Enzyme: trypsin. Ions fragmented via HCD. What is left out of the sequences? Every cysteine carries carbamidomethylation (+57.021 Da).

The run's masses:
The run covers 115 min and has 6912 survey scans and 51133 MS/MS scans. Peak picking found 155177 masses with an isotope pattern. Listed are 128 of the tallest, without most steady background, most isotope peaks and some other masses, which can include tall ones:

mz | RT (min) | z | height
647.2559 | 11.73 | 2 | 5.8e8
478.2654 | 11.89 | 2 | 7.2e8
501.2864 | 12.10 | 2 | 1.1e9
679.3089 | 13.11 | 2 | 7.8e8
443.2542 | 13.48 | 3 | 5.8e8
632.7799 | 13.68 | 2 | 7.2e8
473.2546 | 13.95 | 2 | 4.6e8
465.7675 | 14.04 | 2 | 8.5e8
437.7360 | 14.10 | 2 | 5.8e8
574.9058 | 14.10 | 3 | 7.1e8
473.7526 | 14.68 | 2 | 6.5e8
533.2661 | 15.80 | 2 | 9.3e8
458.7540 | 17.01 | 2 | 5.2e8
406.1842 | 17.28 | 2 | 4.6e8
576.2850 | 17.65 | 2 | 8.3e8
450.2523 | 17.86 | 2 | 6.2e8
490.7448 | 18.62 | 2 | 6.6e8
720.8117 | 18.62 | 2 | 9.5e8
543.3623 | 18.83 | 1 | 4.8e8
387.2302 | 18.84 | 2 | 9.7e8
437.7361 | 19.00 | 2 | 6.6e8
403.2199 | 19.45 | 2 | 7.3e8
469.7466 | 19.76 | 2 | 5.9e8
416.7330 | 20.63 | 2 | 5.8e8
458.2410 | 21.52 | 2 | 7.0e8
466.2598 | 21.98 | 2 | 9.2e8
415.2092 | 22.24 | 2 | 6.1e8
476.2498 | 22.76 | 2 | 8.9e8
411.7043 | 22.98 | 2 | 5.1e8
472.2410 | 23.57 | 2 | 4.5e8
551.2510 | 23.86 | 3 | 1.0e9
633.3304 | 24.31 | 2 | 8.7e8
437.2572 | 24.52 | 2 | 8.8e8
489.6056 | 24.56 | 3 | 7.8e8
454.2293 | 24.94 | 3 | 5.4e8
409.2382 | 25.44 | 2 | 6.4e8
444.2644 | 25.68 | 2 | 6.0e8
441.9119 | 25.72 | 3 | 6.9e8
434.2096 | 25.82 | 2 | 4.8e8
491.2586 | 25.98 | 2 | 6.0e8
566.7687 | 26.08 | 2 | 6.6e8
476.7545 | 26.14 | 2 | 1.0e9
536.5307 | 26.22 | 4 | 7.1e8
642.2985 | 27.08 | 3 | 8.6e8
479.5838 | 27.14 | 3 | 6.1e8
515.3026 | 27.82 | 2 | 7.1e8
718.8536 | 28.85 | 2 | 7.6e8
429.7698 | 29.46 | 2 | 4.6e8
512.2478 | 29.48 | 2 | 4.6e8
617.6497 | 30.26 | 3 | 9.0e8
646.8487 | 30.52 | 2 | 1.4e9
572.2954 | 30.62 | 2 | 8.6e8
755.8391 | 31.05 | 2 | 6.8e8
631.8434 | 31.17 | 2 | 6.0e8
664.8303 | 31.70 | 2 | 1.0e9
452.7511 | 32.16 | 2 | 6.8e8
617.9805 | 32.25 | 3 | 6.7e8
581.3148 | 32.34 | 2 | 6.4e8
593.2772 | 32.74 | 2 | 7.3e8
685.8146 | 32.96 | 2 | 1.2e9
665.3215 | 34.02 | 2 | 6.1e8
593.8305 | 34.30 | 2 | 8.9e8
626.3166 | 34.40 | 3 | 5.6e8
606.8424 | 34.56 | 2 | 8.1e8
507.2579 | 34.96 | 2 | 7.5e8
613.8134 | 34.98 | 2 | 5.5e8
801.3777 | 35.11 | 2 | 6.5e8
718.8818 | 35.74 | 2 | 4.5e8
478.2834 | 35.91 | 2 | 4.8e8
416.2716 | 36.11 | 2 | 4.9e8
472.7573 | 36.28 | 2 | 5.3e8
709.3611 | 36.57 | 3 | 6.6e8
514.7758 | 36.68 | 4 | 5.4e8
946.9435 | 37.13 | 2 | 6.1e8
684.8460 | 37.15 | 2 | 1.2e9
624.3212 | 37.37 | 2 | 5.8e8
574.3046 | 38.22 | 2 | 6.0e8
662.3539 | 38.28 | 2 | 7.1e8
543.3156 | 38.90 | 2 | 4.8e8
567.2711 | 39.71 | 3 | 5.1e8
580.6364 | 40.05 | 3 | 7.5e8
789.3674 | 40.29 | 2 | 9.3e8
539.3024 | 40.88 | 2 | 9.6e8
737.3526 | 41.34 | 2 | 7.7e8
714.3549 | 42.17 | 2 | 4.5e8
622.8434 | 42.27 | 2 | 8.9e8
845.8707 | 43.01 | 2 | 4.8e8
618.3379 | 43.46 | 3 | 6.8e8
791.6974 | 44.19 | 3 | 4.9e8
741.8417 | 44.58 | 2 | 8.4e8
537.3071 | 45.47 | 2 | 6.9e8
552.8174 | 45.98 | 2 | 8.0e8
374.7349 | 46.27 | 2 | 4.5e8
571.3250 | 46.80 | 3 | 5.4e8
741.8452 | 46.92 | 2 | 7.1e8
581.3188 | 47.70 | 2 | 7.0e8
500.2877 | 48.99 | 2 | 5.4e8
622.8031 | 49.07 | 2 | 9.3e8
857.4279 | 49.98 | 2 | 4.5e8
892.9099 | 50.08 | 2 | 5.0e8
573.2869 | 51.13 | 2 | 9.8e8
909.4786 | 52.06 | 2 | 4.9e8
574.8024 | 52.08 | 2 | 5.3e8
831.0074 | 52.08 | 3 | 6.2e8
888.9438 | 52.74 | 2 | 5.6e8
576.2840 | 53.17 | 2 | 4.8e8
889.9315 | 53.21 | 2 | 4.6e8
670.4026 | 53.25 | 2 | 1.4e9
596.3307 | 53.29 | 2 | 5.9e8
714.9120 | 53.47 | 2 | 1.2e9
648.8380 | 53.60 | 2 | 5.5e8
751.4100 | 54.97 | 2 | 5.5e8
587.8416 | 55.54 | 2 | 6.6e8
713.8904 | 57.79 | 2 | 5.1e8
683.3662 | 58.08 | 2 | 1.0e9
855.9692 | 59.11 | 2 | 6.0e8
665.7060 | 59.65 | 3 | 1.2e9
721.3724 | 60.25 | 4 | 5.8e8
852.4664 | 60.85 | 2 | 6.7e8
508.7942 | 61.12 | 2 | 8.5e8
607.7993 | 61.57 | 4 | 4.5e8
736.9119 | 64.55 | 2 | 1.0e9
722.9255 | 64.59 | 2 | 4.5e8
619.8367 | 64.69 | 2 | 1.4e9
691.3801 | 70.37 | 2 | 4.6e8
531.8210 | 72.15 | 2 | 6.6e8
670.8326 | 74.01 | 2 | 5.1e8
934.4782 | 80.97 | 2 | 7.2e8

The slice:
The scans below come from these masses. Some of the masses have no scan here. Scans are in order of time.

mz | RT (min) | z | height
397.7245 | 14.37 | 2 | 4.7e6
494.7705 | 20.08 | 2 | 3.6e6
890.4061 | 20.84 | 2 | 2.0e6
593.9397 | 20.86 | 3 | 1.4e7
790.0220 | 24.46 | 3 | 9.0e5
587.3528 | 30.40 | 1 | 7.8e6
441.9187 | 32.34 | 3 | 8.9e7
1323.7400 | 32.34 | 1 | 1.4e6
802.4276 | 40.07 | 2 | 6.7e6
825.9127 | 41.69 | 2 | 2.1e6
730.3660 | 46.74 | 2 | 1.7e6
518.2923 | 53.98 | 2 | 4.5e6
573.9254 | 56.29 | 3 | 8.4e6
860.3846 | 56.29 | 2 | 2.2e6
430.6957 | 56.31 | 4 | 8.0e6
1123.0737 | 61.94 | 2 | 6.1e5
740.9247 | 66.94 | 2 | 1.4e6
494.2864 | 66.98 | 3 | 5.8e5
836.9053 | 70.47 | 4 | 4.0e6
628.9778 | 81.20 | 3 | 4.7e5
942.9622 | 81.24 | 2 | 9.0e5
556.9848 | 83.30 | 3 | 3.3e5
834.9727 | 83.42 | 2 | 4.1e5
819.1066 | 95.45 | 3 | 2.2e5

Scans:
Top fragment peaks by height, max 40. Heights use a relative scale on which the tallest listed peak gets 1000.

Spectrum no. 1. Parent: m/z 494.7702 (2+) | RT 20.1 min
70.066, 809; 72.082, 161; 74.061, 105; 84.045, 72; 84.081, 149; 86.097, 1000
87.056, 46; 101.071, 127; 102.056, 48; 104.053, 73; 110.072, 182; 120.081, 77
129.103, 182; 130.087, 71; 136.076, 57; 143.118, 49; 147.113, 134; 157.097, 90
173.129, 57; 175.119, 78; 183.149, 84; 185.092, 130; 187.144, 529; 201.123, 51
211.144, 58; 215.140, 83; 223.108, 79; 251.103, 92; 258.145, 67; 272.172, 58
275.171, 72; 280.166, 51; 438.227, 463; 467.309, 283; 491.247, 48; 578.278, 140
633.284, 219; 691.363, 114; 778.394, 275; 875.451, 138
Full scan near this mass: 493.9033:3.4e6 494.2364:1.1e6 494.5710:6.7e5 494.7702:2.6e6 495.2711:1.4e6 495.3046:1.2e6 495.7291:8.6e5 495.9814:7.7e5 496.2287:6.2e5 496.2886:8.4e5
Possible peptides:
1. IPSLSSEQK | almost certain, 99%
Fragment ions:
70.066, 809 "Imm-P"; 72.082, 161 "?"; 74.061, 105 "?"; 84.045, 72 "Imm-E-H2O"; 84.081, 149 "Imm-K-NH3"; 86.097, 1000 "Imm-L/I"
87.056, 46 "?"; 101.071, 127 "Imm-Q"; 102.056, 48 "Imm-E"; 104.053, 73 "?"; 110.072, 182 "?"; 120.081, 77 "?"
129.103, 182 "y1-H2O"; 130.087, 71 "y1-NH3"; 136.076, 57 "?"; 143.118, 49 "?"; 147.113, 134 "y1"; 157.097, 90 "int PS-CO"
173.129, 57 "int SL-CO"; 175.119, 78 "?"; 183.149, 84 "a2"; 185.092, 130 "int PS"; 187.144, 529 "?"; 201.123, 51 "int SL"
211.144, 58 "b2"; 215.140, 83 "?"; 223.108, 79 "?"; 251.103, 92 "?"; 258.145, 67 "y2-NH3"; 272.172, 58 "?"
275.171, 72 "y2"; 280.166, 51 "b3-H2O"; 438.227, 463 "y8++"; 467.309, 283 "?"; 491.247, 48 "y4"; 578.278, 140 "y5"
633.284, 219 "?"; 691.363, 114 "y6"; 778.394, 275 "y7"; 875.451, 138 "y8"

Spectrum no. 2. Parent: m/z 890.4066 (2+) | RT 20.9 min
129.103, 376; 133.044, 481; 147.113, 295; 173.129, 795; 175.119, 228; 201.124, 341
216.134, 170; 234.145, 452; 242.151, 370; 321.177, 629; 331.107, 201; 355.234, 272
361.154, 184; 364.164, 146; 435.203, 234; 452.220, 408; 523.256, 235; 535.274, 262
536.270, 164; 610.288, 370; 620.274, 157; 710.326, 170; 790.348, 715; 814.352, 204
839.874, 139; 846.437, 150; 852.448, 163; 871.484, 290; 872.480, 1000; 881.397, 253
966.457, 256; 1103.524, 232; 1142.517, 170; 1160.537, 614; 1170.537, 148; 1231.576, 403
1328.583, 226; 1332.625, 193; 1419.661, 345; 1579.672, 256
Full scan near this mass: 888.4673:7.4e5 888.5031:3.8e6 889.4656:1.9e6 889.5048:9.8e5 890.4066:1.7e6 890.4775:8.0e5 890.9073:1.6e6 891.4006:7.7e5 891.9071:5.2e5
Possible peptides:
1. TVCSTAGHDQLSAMSSK | almost certain, 99%
Fragment ions:
129.103, 376 "y1-H2O"; 133.044, 481 "Imm-C(cam)"; 147.113, 295 "y1"; 173.129, 795 "a2"; 175.119, 228 "?"; 201.124, 341 "b2"
216.134, 170 "y2-H2O"; 234.145, 452 "y2"; 242.151, 370 "int QL"; 321.177, 629 "y3"; 331.107, 201 "?"; 355.234, 272 "?"
361.154, 184 "b3"; 364.164, 146 "?"; 435.203, 234 "?"; 452.220, 408 "y4"; 523.256, 235 "y5"; 535.274, 262 "?"
536.270, 164 "?"; 610.288, 370 "y6"; 620.274, 157 "b6"; 710.326, 170 "y14++"; 790.348, 715 "y15++"; 814.352, 204 "b8"
839.874, 139 "y16++"; 846.437, 150 "?"; 852.448, 163 "?"; 871.484, 290 "?"; 872.480, 1000 "?"; 881.397, 253 "precursor-H2O++"
966.457, 256 "y9"; 1103.524, 232 "y10"; 1142.517, 170 "y11-H2O"; 1160.537, 614 "y11"; 1170.537, 148 "?"; 1231.576, 403 "y12"
1328.583, 226 "b13"; 1332.625, 193 "y13"; 1419.661, 345 "y14"; 1579.672, 256 "?"

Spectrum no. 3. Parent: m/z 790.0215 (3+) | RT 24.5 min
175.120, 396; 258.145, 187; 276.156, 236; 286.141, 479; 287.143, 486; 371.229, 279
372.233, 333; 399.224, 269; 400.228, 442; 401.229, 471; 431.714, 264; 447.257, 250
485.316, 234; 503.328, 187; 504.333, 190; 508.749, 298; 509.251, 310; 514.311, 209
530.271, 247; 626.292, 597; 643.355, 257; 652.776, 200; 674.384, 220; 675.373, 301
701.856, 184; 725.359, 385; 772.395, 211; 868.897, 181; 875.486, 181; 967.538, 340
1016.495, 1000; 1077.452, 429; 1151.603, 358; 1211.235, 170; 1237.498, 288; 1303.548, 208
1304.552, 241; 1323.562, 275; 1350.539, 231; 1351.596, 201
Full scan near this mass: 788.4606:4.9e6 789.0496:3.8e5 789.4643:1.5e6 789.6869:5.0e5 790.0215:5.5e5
Possible peptides:
1. VDCTRPSCTCLPGHVYSNSR via the M+2 peak | highly likely, 90%
Fragment ions:
175.120, 396 "y1"; 258.145, 187 "?"; 276.156, 236 "?"; 286.141, 479 "?"; 287.143, 486 "?"; 371.229, 279 "?"
372.233, 333 "?"; 399.224, 269 "?"; 400.228, 442 "?"; 401.229, 471 "?"; 431.714, 264 "y7++"; 447.257, 250 "?"
485.316, 234 "?"; 503.328, 187 "?"; 504.333, 190 "?"; 508.749, 298 "y9++"; 509.251, 310 "y9++ iso1"; 514.311, 209 "?"
530.271, 247 "?"; 626.292, 597 "y5"; 643.355, 257 "?"; 652.776, 200 "?"; 674.384, 220 "?"; 675.373, 301 "?"
701.856, 184 "?"; 725.359, 385 "y6"; 772.395, 211 "?"; 868.897, 181 "?"; 875.486, 181 "?"; 967.538, 340 "?"
1016.495, 1000 "y9"; 1077.452, 429 "b9"; 1151.603, 358 "?"; 1211.235, 170 "?"; 1237.498, 288 "?"; 1303.548, 208 "?"
1304.552, 241 "?"; 1323.562, 275 "?"; 1350.539, 231 "?"; 1351.596, 201 "?"

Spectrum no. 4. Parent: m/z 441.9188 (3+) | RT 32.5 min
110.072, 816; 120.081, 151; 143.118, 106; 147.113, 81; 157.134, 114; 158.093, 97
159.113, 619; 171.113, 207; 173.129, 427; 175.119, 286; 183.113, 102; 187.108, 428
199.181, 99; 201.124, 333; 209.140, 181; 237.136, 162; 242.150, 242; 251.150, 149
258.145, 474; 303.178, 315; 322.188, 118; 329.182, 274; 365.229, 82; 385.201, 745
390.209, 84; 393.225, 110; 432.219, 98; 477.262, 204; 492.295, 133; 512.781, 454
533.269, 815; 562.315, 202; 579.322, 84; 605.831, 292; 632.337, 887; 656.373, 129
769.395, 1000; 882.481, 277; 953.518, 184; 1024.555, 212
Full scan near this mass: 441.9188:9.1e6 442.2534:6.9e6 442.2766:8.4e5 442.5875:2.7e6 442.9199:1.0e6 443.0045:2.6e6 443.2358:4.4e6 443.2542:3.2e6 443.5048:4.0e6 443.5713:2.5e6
Possible peptides:
1. ISVAALHVTEGAR | almost certain, 99%
Fragment ions:
110.072, 816 "Imm-H"; 120.081, 151 "?"; 143.118, 106 "int VA-CO"; 147.113, 81 "?"; 157.134, 114 "?"; 158.093, 97 "y1-NH3"
159.113, 619 "int SV-CO"; 171.113, 207 "int VA"; 173.129, 427 "a2"; 175.119, 286 "y1"; 183.113, 102 "b2-H2O"; 187.108, 428 "int SV"
199.181, 99 "?"; 201.124, 333 "b2"; 209.140, 181 "int HV-CO"; 237.136, 162 "int HV"; 242.150, 242 "int VAA"; 251.150, 149 "int LH"
258.145, 474 "int SVA"; 303.178, 315 "y3"; 322.188, 118 "int ALH"; 329.182, 274 "int SVAA"; 365.229, 82 "?"; 385.201, 745 "y7++"
390.209, 84 "?"; 393.225, 110 "int AALH"; 432.219, 98 "y4"; 477.262, 204 "y9++"; 492.295, 133 "?"; 512.781, 454 "y10++"
533.269, 815 "y5"; 562.315, 202 "y11++"; 579.322, 84 "?"; 605.831, 292 "y12++"; 632.337, 887 "y6"; 656.373, 129 "?"
769.395, 1000 "y7"; 882.481, 277 "y8"; 953.518, 184 "y9"; 1024.555, 212 "y10"

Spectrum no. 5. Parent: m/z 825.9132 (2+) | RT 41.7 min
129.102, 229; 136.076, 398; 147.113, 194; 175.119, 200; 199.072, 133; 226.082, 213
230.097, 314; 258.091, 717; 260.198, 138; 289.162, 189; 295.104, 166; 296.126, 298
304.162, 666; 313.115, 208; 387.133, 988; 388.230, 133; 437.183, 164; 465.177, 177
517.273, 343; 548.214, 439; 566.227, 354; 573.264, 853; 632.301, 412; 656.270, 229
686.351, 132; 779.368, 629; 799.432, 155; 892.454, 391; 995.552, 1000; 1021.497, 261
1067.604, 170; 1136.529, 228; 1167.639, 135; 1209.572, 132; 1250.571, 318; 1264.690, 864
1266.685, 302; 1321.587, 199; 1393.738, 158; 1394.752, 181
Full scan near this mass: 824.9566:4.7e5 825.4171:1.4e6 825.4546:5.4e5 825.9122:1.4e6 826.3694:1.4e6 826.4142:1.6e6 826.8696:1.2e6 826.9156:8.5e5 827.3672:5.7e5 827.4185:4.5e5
Possible peptides:
1. PCEPTAPVLIPGDER | almost certain, 99%
Fragment ions:
129.102, 229 "?"; 136.076, 398 "?"; 147.113, 194 "?"; 175.119, 200 "y1"; 199.072, 133 "?"; 226.082, 213 "?"
230.097, 314 "a2"; 258.091, 717 "b2"; 260.198, 138 "?"; 289.162, 189 "?"; 295.104, 166 "?"; 296.126, 298 "?"
304.162, 666 "y2"; 313.115, 208 "?"; 387.133, 988 "b3"; 388.230, 133 "?"; 437.183, 164 "?"; 465.177, 177 "?"
517.273, 343 "?"; 548.214, 439 "?"; 566.227, 354 "?"; 573.264, 853 "y5"; 632.301, 412 "?"; 656.270, 229 "b6"
686.351, 132 "y6"; 779.368, 629 "?"; 799.432, 155 "y7"; 892.454, 391 "?"; 995.552, 1000 "y9"; 1021.497, 261 "?"
1067.604, 170 "?"; 1136.529, 228 "?"; 1167.639, 135 "y11"; 1209.572, 132 "?"; 1250.571, 318 "?"; 1264.690, 864 "y12"
1266.685, 302 "?"; 1321.587, 199 "?"; 1393.738, 158 "y13"; 1394.752, 181 "y13 iso1"

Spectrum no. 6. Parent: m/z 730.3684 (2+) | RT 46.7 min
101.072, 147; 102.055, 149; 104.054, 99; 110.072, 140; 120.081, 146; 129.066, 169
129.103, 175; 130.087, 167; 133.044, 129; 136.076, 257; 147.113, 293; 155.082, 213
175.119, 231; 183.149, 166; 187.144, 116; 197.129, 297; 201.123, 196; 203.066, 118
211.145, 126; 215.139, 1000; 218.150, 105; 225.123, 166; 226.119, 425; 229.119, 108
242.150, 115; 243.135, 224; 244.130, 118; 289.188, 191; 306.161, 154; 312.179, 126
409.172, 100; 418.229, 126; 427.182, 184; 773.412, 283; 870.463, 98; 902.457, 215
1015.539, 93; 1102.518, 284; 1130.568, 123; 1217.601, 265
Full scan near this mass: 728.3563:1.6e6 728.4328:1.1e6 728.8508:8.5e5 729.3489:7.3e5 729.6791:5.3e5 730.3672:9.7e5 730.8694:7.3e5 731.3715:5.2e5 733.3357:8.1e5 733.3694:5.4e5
Possible peptides:
1. EISDLENQLEAAK | almost certain, 99%
Fragment ions:
101.072, 147 "Imm-Q"; 102.055, 149 "a1"; 104.054, 99 "?"; 110.072, 140 "?"; 120.081, 146 "?"; 129.066, 169 "?"
129.103, 175 "y1-H2O"; 130.087, 167 "y1-NH3"; 133.044, 129 "?"; 136.076, 257 "?"; 147.113, 293 "y1"; 155.082, 213 "?"
175.119, 231 "?"; 183.149, 166 "?"; 187.144, 116 "?"; 197.129, 297 "?"; 201.123, 196 "y2-NH3"; 203.066, 118 "int SD"
211.145, 126 "?"; 215.139, 1000 "a2"; 218.150, 105 "y2"; 225.123, 166 "b2-H2O"; 226.119, 425 "?"; 229.119, 108 "int DL"
242.150, 115 "int QL"; 243.135, 224 "b2"; 244.130, 118 "?"; 289.188, 191 "y3"; 306.161, 154 "?"; 312.179, 126 "?"
409.172, 100 "?"; 418.229, 126 "y4"; 427.182, 184 "b4-H2O"; 773.412, 283 "y7"; 870.463, 98 "?"; 902.457, 215 "y8"
1015.539, 93 "y9"; 1102.518, 284 "?"; 1130.568, 123 "y10"; 1217.601, 265 "y11"

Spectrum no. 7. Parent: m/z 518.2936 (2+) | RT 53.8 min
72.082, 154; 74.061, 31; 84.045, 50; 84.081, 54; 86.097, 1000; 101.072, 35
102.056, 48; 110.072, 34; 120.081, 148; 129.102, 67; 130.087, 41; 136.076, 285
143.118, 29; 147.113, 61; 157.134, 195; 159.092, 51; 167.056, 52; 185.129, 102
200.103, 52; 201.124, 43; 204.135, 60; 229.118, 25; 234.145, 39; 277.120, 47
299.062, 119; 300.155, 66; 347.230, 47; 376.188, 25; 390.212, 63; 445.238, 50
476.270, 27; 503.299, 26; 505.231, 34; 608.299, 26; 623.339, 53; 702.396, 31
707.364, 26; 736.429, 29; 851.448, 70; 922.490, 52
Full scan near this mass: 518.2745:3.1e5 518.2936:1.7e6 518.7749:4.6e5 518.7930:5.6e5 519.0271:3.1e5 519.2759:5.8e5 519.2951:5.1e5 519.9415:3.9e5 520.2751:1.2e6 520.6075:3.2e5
Possible peptides:
1. LADLFELSK | almost certain, 99%
Fragment ions:
72.082, 154 "?"; 74.061, 31 "?"; 84.045, 50 "Imm-E-H2O"; 84.081, 54 "Imm-K-NH3"; 86.097, 1000 "Imm-L/I"; 101.072, 35 "?"
102.056, 48 "Imm-E"; 110.072, 34 "?"; 120.081, 148 "Imm-F"; 129.102, 67 "y1-H2O"; 130.087, 41 "y1-NH3"; 136.076, 285 "?"
143.118, 29 "?"; 147.113, 61 "y1"; 157.134, 195 "a2"; 159.092, 51 "?"; 167.056, 52 "?"; 185.129, 102 "b2"
200.103, 52 "?"; 201.124, 43 "int LS"; 204.135, 60 "?"; 229.118, 25 "int DL"; 234.145, 39 "y2"; 277.120, 47 "int FE"
299.062, 119 "?"; 300.155, 66 "b3"; 347.230, 47 "y3"; 376.188, 25 "int DLF"; 390.212, 63 "?"; 445.238, 50 "?"
476.270, 27 "y4"; 503.299, 26 "?"; 505.231, 34 "int DLFE"; 608.299, 26 "?"; 623.339, 53 "y5"; 702.396, 31 "?"
707.364, 26 "?"; 736.429, 29 "y6"; 851.448, 70 "y7"; 922.490, 52 "y8"

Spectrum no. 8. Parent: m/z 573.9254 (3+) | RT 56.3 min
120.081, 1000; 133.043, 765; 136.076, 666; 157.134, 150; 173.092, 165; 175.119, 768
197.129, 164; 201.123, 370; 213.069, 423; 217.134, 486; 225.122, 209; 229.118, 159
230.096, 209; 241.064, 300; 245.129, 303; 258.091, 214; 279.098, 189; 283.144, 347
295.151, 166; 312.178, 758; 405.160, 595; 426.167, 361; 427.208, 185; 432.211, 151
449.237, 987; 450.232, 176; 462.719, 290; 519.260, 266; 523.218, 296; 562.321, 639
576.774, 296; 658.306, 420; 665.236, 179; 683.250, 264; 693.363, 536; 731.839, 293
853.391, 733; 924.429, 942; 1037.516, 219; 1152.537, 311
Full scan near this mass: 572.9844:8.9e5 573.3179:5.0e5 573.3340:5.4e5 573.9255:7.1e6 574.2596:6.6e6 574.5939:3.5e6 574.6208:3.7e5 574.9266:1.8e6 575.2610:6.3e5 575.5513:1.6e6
Possible peptides:
1. CPFYDIACMLHHR | almost certain, 99%
Fragment ions:
120.081, 1000 "Imm-F"; 133.043, 765 "a1"; 136.076, 666 "Imm-Y"; 157.134, 150 "?"; 173.092, 165 "?"; 175.119, 768 "y1"
197.129, 164 "?"; 201.123, 370 "int DI-CO"; 213.069, 423 "?"; 217.134, 486 "int PF-CO"; 225.122, 209 "y3++"; 229.118, 159 "int DI"
230.096, 209 "a2"; 241.064, 300 "?"; 245.129, 303 "int PF"; 258.091, 214 "b2"; 279.098, 189 "int YD"; 283.144, 347 "?"
295.151, 166 "y2-NH3"; 312.178, 758 "y2"; 405.160, 595 "b3"; 426.167, 361 "int FYD"; 427.208, 185 "?"; 432.211, 151 "y3-NH3"
449.237, 987 "y3"; 450.232, 176 "?"; 462.719, 290 "y7++"; 519.260, 266 "y8++"; 523.218, 296 "int PFYD"; 562.321, 639 "y4"
576.774, 296 "y9++"; 658.306, 420 "y10++"; 665.236, 179 "b5-H2O"; 683.250, 264 "b5"; 693.363, 536 "y5"; 731.839, 293 "y11++"
853.391, 733 "y6"; 924.429, 942 "y7"; 1037.516, 219 "y8"; 1152.537, 311 "y9"

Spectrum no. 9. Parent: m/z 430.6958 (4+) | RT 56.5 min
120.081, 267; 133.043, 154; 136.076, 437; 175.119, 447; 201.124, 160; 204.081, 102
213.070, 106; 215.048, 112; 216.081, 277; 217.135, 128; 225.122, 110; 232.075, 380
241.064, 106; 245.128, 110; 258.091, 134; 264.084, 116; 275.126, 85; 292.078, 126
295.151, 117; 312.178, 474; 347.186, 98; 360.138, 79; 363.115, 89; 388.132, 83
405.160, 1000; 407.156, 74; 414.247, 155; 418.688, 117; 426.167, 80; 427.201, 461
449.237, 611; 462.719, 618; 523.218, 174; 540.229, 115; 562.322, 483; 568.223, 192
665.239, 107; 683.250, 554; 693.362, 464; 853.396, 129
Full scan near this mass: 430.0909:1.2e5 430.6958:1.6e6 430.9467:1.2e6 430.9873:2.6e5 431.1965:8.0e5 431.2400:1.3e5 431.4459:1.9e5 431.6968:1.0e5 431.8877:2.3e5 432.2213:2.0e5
Same neutral mass as scan 8, at another charge and at about the same time. Recurring here: scan 8's y1, y2, y3, y3++, y4, y5, y6 and y7++.
Possible peptides:
1. CPFYDIACMLHHR | almost certain, 99%
Fragment ions:
120.081, 267 "Imm-F"; 133.043, 154 "a1"; 136.076, 437 "Imm-Y"; 175.119, 447 "y1"; 201.124, 160 "?"; 204.081, 102 "int AC-CO"
213.070, 106 "?"; 215.048, 112 "?"; 216.081, 277 "?"; 217.135, 128 "int PF-CO"; 225.122, 110 "y3++"; 232.075, 380 "int AC"
241.064, 106 "?"; 245.128, 110 "int PF"; 258.091, 134 "b2"; 264.084, 116 "int CM-CO"; 275.126, 85 "int HH"; 292.078, 126 "int CM"
295.151, 117 "y2-NH3"; 312.178, 474 "y2"; 347.186, 98 "y5++"; 360.138, 79 "?"; 363.115, 89 "int ACM"; 388.132, 83 "?"
405.160, 1000 "b3"; 407.156, 74 "?"; 414.247, 155 "?"; 418.688, 117 "y6-NH3++"; 426.167, 80 "int FYD"; 427.201, 461 "y6++"
449.237, 611 "y3"; 462.719, 618 "y7++"; 523.218, 174 "int PFYD"; 540.229, 115 "a4"; 562.322, 483 "y4"; 568.223, 192 "b4"
665.239, 107 "b5-H2O"; 683.250, 554 "b5"; 693.362, 464 "y5"; 853.396, 129 "y6"

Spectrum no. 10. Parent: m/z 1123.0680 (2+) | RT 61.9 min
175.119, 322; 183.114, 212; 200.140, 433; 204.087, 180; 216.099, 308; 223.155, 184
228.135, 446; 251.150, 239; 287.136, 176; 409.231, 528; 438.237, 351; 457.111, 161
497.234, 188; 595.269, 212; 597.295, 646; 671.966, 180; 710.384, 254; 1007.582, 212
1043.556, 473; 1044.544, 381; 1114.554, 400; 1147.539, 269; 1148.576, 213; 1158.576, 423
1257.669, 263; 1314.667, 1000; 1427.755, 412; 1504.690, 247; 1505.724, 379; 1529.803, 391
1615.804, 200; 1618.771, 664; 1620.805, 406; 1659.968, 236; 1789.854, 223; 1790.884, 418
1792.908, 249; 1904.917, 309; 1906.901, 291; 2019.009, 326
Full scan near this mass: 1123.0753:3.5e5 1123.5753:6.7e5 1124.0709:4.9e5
Possible peptides:
1. QVIDSSSTLGVDSFVIGMPHR | almost certain, 99%
Fragment ions:
175.119, 322 "y1"; 183.114, 212 "?"; 200.140, 433 "a2"; 204.087, 180 "?"; 216.099, 308 "?"; 223.155, 184 "?"
228.135, 446 "b2"; 251.150, 239 "?"; 287.136, 176 "?"; 409.231, 528 "y3"; 438.237, 351 "b4-H2O"; 457.111, 161 "?"
497.234, 188 "?"; 595.269, 212 "?"; 597.295, 646 "y5"; 671.966, 180 "?"; 710.384, 254 "y6"; 1007.582, 212 "?"
1043.556, 473 "y9"; 1044.544, 381 "?"; 1114.554, 400 "precursor-NH3++"; 1147.539, 269 "?"; 1148.576, 213 "?"; 1158.576, 423 "y10"
1257.669, 263 "?"; 1314.667, 1000 "y12"; 1427.755, 412 "y13"; 1504.690, 247 "?"; 1505.724, 379 "?"; 1529.803, 391 "?"
1615.804, 200 "?"; 1618.771, 664 "?"; 1620.805, 406 "?"; 1659.968, 236 "?"; 1789.854, 223 "?"; 1790.884, 418 "?"
1792.908, 249 "?"; 1904.917, 309 "y18"; 1906.901, 291 "?"; 2019.009, 326 "?"

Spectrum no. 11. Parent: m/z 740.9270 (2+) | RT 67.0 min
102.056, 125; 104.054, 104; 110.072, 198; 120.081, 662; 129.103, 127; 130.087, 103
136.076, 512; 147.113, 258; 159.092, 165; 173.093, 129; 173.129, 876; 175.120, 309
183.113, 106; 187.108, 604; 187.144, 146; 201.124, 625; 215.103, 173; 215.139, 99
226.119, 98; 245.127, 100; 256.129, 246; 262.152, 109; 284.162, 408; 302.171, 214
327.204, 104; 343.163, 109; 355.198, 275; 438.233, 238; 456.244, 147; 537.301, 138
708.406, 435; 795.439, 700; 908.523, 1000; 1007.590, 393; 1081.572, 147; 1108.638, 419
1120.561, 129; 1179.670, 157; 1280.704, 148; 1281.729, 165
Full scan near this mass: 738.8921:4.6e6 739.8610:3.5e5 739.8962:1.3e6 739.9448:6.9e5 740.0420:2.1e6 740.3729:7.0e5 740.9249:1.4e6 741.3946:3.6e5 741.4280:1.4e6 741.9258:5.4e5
Possible peptides:
1. SLTATVLSGYLLSR | almost certain, 99%
Fragment ions:
102.056, 125 "?"; 104.054, 104 "?"; 110.072, 198 "?"; 120.081, 662 "?"; 129.103, 127 "?"; 130.087, 103 "?"
136.076, 512 "Imm-Y"; 147.113, 258 "?"; 159.092, 165 "?"; 173.093, 129 "int TA"; 173.129, 876 "a2"; 175.120, 309 "y1"
183.113, 106 "b2-H2O"; 187.108, 604 "?"; 187.144, 146 "int LT-CO"; 201.124, 625 "b2"; 215.103, 173 "?"; 215.139, 99 "int LT"
226.119, 98 "?"; 245.127, 100 "y2-NH3"; 256.129, 246 "?"; 262.152, 109 "y2"; 284.162, 408 "b3-H2O"; 302.171, 214 "b3"
327.204, 104 "?"; 343.163, 109 "?"; 355.198, 275 "b4-H2O"; 438.233, 238 "?"; 456.244, 147 "b5-H2O"; 537.301, 138 "?"
708.406, 435 "y6"; 795.439, 700 "y7"; 908.523, 1000 "y8"; 1007.590, 393 "y9"; 1081.572, 147 "?"; 1108.638, 419 "y10"
1120.561, 129 "?"; 1179.670, 157 "y11"; 1280.704, 148 "?"; 1281.729, 165 "?"

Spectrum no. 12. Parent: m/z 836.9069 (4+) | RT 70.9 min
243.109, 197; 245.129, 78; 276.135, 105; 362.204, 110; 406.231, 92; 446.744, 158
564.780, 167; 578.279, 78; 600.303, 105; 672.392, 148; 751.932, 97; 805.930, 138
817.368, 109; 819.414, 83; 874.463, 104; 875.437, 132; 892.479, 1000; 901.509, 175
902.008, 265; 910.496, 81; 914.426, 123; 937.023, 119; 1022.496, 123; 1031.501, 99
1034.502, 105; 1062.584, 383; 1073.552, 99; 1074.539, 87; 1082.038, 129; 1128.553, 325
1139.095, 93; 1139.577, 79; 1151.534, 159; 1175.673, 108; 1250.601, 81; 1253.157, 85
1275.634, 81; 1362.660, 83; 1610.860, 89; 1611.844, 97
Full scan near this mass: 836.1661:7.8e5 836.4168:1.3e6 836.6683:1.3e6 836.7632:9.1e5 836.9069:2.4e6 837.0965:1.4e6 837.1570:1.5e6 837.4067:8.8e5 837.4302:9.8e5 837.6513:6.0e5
Possible peptides:
1. NQFQELYHNNIAQMLHSFPPDQLTDSGAK via the M+1 peak | highly likely, 85%
Fragment ions:
243.109, 197 "b2"; 245.129, 78 "?"; 276.135, 105 "?"; 362.204, 110 "y4"; 406.231, 92 "?"; 446.744, 158 "?"
564.780, 167 "y11++"; 578.279, 78 "y6"; 600.303, 105 "?"; 672.392, 148 "?"; 751.932, 97 "?"; 805.930, 138 "?"
817.368, 109 "?"; 819.414, 83 "y8"; 874.463, 104 "?"; 875.437, 132 "?"; 892.479, 1000 "?"; 901.509, 175 "?"
902.008, 265 "?"; 910.496, 81 "?"; 914.426, 123 "b15-NH3++"; 937.023, 119 "?"; 1022.496, 123 "?"; 1031.501, 99 "y10"
1034.502, 105 "y27+++"; 1062.584, 383 "?"; 1073.552, 99 "?"; 1074.539, 87 "?"; 1082.038, 129 "?"; 1128.553, 325 "y11"
1139.095, 93 "?"; 1139.577, 79 "?"; 1151.534, 159 "?"; 1175.673, 108 "?"; 1250.601, 81 "?"; 1253.157, 85 "?"
1275.634, 81 "y12"; 1362.660, 83 "y13"; 1610.860, 89 "?"; 1611.844, 97 "?"

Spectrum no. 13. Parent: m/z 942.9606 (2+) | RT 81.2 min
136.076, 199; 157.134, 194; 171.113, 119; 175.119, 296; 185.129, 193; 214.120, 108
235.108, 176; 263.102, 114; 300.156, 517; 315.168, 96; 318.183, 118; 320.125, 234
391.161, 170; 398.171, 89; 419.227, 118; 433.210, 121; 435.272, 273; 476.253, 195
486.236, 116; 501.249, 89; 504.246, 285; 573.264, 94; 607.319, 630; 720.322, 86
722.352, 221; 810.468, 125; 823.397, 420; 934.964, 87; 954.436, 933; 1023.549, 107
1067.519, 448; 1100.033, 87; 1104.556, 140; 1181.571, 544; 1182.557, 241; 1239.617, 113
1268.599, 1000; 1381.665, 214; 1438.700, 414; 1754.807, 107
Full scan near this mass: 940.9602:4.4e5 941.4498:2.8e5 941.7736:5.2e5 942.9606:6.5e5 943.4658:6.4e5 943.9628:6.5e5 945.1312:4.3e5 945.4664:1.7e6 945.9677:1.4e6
Possible peptides:
1. IADFGLSNIMTDGDFLR | almost certain, 99%
Fragment ions:
136.076, 199 "?"; 157.134, 194 "a2"; 171.113, 119 "int GL"; 175.119, 296 "y1"; 185.129, 193 "b2"; 214.120, 108 "?"
235.108, 176 "int DF-CO"; 263.102, 114 "int DF"; 300.156, 517 "b3"; 315.168, 96 "int LSN"; 318.183, 118 "int FGL"; 320.125, 234 "int DFG"
391.161, 170 "int ADFG"; 398.171, 89 "?"; 419.227, 118 "?"; 433.210, 121 "int DFGL"; 435.272, 273 "y3"; 476.253, 195 "a5"
486.236, 116 "b5-H2O"; 501.249, 89 "?"; 504.246, 285 "b5"; 573.264, 94 "?"; 607.319, 630 "y5"; 720.322, 86 "?"
722.352, 221 "y6"; 810.468, 125 "?"; 823.397, 420 "y7"; 934.964, 87 "?"; 954.436, 933 "y8"; 1023.549, 107 "?"
1067.519, 448 "y9"; 1100.033, 87 "?"; 1104.556, 140 "?"; 1181.571, 544 "y10"; 1182.557, 241 "?"; 1239.617, 113 "?"
1268.599, 1000 "y11"; 1381.665, 214 "?"; 1438.700, 414 "y13"; 1754.807, 107 "y16-NH3"

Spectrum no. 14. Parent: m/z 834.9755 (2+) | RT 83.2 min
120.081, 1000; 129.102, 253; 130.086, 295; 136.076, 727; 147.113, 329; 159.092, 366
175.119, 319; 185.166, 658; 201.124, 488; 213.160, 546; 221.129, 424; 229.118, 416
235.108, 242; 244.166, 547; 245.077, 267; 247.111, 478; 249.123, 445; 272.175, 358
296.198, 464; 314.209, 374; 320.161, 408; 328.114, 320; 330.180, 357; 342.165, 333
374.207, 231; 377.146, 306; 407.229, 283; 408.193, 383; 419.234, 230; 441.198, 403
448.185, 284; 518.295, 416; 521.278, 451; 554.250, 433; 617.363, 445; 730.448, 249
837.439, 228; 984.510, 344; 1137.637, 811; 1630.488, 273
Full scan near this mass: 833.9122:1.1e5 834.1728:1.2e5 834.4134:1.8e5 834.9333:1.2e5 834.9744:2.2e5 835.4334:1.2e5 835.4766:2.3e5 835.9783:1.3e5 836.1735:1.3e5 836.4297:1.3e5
Possible peptides:
1. IVTFAPFYLVSNLGK | almost certain, 99%
Fragment ions:
120.081, 1000 "Imm-F"; 129.102, 253 "y1-H2O"; 130.086, 295 "y1-NH3"; 136.076, 727 "Imm-Y"; 147.113, 329 "y1"; 159.092, 366 "?"
175.119, 319 "?"; 185.166, 658 "a2"; 201.124, 488 "?"; 213.160, 546 "b2"; 221.129, 424 "?"; 229.118, 416 "?"
235.108, 242 "?"; 244.166, 547 "?"; 245.077, 267 "?"; 247.111, 478 "?"; 249.123, 445 "?"; 272.175, 358 "?"
296.198, 464 "b3-H2O"; 314.209, 374 "b3"; 320.161, 408 "int TFA"; 328.114, 320 "?"; 330.180, 357 "?"; 342.165, 333 "?"
374.207, 231 "?"; 377.146, 306 "?"; 407.229, 283 "?"; 408.193, 383 "int PFY"; 419.234, 230 "int VTFA"; 441.198, 403 "?"
448.185, 284 "?"; 518.295, 416 "y5"; 521.278, 451 "int PFYL"; 554.250, 433 "?"; 617.363, 445 "y6"; 730.448, 249 "y7"
837.439, 228 "?"; 984.510, 344 "?"; 1137.637, 811 "y10"; 1630.488, 273 "?"

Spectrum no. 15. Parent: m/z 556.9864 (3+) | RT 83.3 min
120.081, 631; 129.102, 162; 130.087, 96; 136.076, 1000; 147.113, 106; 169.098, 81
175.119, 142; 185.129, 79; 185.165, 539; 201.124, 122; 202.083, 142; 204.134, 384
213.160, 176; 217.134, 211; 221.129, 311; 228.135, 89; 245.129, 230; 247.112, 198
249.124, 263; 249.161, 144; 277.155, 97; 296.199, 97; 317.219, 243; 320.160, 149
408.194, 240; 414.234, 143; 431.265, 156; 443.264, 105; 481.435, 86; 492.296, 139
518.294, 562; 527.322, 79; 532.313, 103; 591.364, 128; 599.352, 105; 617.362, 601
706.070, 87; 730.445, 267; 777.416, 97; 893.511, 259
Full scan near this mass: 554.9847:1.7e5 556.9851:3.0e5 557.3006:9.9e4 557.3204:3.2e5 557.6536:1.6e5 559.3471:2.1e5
Same neutral mass as scan 14, in a different charge state and at about the same time. Recurring here: that scan's b2, y1, y5, y6 and y7.
Possible peptides:
1. IVTFAPFYLVSNLGK | almost certain, 99%
Fragment ions:
120.081, 631 "Imm-F"; 129.102, 162 "y1-H2O"; 130.087, 96 "y1-NH3"; 136.076, 1000 "Imm-Y"; 147.113, 106 "y1"; 169.098, 81 "int AP"
175.119, 142 "?"; 185.129, 79 "?"; 185.165, 539 "a2"; 201.124, 122 "int VT"; 202.083, 142 "int SN"; 204.134, 384 "y2"
213.160, 176 "b2"; 217.134, 211 "int PF-CO"; 221.129, 311 "int TF-CO"; 228.135, 89 "int NL"; 245.129, 230 "int PF"; 247.112, 198 "?"
249.124, 263 "int TF"; 249.161, 144 "int YL-CO"; 277.155, 97 "int YL"; 296.199, 97 "b3-H2O"; 317.219, 243 "y3"; 320.160, 149 "int TFA"
408.194, 240 "int PFY"; 414.234, 143 "y4-NH3"; 431.265, 156 "y4"; 443.264, 105 "b4-H2O"; 481.435, 86 "?"; 492.296, 139 "?"
518.294, 562 "y5"; 527.322, 79 "?"; 532.313, 103 "b5"; 591.364, 128 "?"; 599.352, 105 "y6-H2O"; 617.362, 601 "y6"
706.070, 87 "?"; 730.445, 267 "y7"; 777.416, 97 "?"; 893.511, 259 "y8"

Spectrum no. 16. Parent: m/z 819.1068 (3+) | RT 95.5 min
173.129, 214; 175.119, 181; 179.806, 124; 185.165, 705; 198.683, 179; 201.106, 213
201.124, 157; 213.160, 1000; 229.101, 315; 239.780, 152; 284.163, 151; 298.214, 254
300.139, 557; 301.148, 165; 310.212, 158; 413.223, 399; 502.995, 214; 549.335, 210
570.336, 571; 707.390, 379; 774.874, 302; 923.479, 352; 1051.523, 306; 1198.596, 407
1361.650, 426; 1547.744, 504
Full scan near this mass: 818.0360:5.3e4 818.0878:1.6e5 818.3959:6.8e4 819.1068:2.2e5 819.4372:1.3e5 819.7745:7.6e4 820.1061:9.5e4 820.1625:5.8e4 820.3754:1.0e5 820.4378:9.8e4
Possible peptides:
1. VLVPMALLAWYFTNEHPNALR | highly likely, 90%
Fragment ions:
173.129, 214 "?"; 175.119, 181 "y1"; 179.806, 124 "?"; 185.165, 705 "a2"; 198.683, 179 "?"; 201.106, 213 "int PM-CO"
201.124, 157 "?"; 213.160, 1000 "b2"; 229.101, 315 "int PM"; 239.780, 152 "?"; 284.163, 151 "?"; 298.214, 254 "int ALL"
300.139, 557 "int PMA"; 301.148, 165 "?"; 310.212, 158 "int LVP"; 413.223, 399 "int PMAL"; 502.995, 214 "?"; 549.335, 210 "?"
570.336, 571 "y5"; 707.390, 379 "y6"; 774.874, 302 "?"; 923.479, 352 "?"; 1051.523, 306 "y9"; 1198.596, 407 "y10"
1361.650, 426 "y11"; 1547.744, 504 "y12"

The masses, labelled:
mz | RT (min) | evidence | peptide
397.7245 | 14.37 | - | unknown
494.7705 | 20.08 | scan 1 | IPSLSSEQK
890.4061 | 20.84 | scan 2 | TVCSTAGHDQLSAMSSK
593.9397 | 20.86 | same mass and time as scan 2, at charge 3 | TVCSTAGHDQLSAMSSK
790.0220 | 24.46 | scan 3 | VDCTRPSCTCLPGHVYSNSR via the M+2 peak
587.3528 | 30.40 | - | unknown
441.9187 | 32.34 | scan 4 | ISVAALHVTEGAR
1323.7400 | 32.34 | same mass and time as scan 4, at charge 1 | ISVAALHVTEGAR
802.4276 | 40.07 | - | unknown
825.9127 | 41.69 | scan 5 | PCEPTAPVLIPGDER
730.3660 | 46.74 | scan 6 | EISDLENQLEAAK
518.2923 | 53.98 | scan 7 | LADLFELSK
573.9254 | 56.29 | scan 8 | CPFYDIACMLHHR
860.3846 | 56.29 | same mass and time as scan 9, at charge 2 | CPFYDIACMLHHR
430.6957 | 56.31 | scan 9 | CPFYDIACMLHHR
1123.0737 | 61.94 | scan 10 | QVIDSSSTLGVDSFVIGMPHR
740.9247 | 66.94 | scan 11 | SLTATVLSGYLLSR
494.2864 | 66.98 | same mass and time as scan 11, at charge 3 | SLTATVLSGYLLSR
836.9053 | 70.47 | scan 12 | NQFQELYHNNIAQMLHSFPPDQLTDSGAK via the M+1 peak
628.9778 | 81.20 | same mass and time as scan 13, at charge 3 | IADFGLSNIMTDGDFLR
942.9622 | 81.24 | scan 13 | IADFGLSNIMTDGDFLR
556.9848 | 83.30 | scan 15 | IVTFAPFYLVSNLGK
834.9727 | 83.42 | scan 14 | IVTFAPFYLVSNLGK
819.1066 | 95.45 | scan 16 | VLVPMALLAWYFTNEHPNALR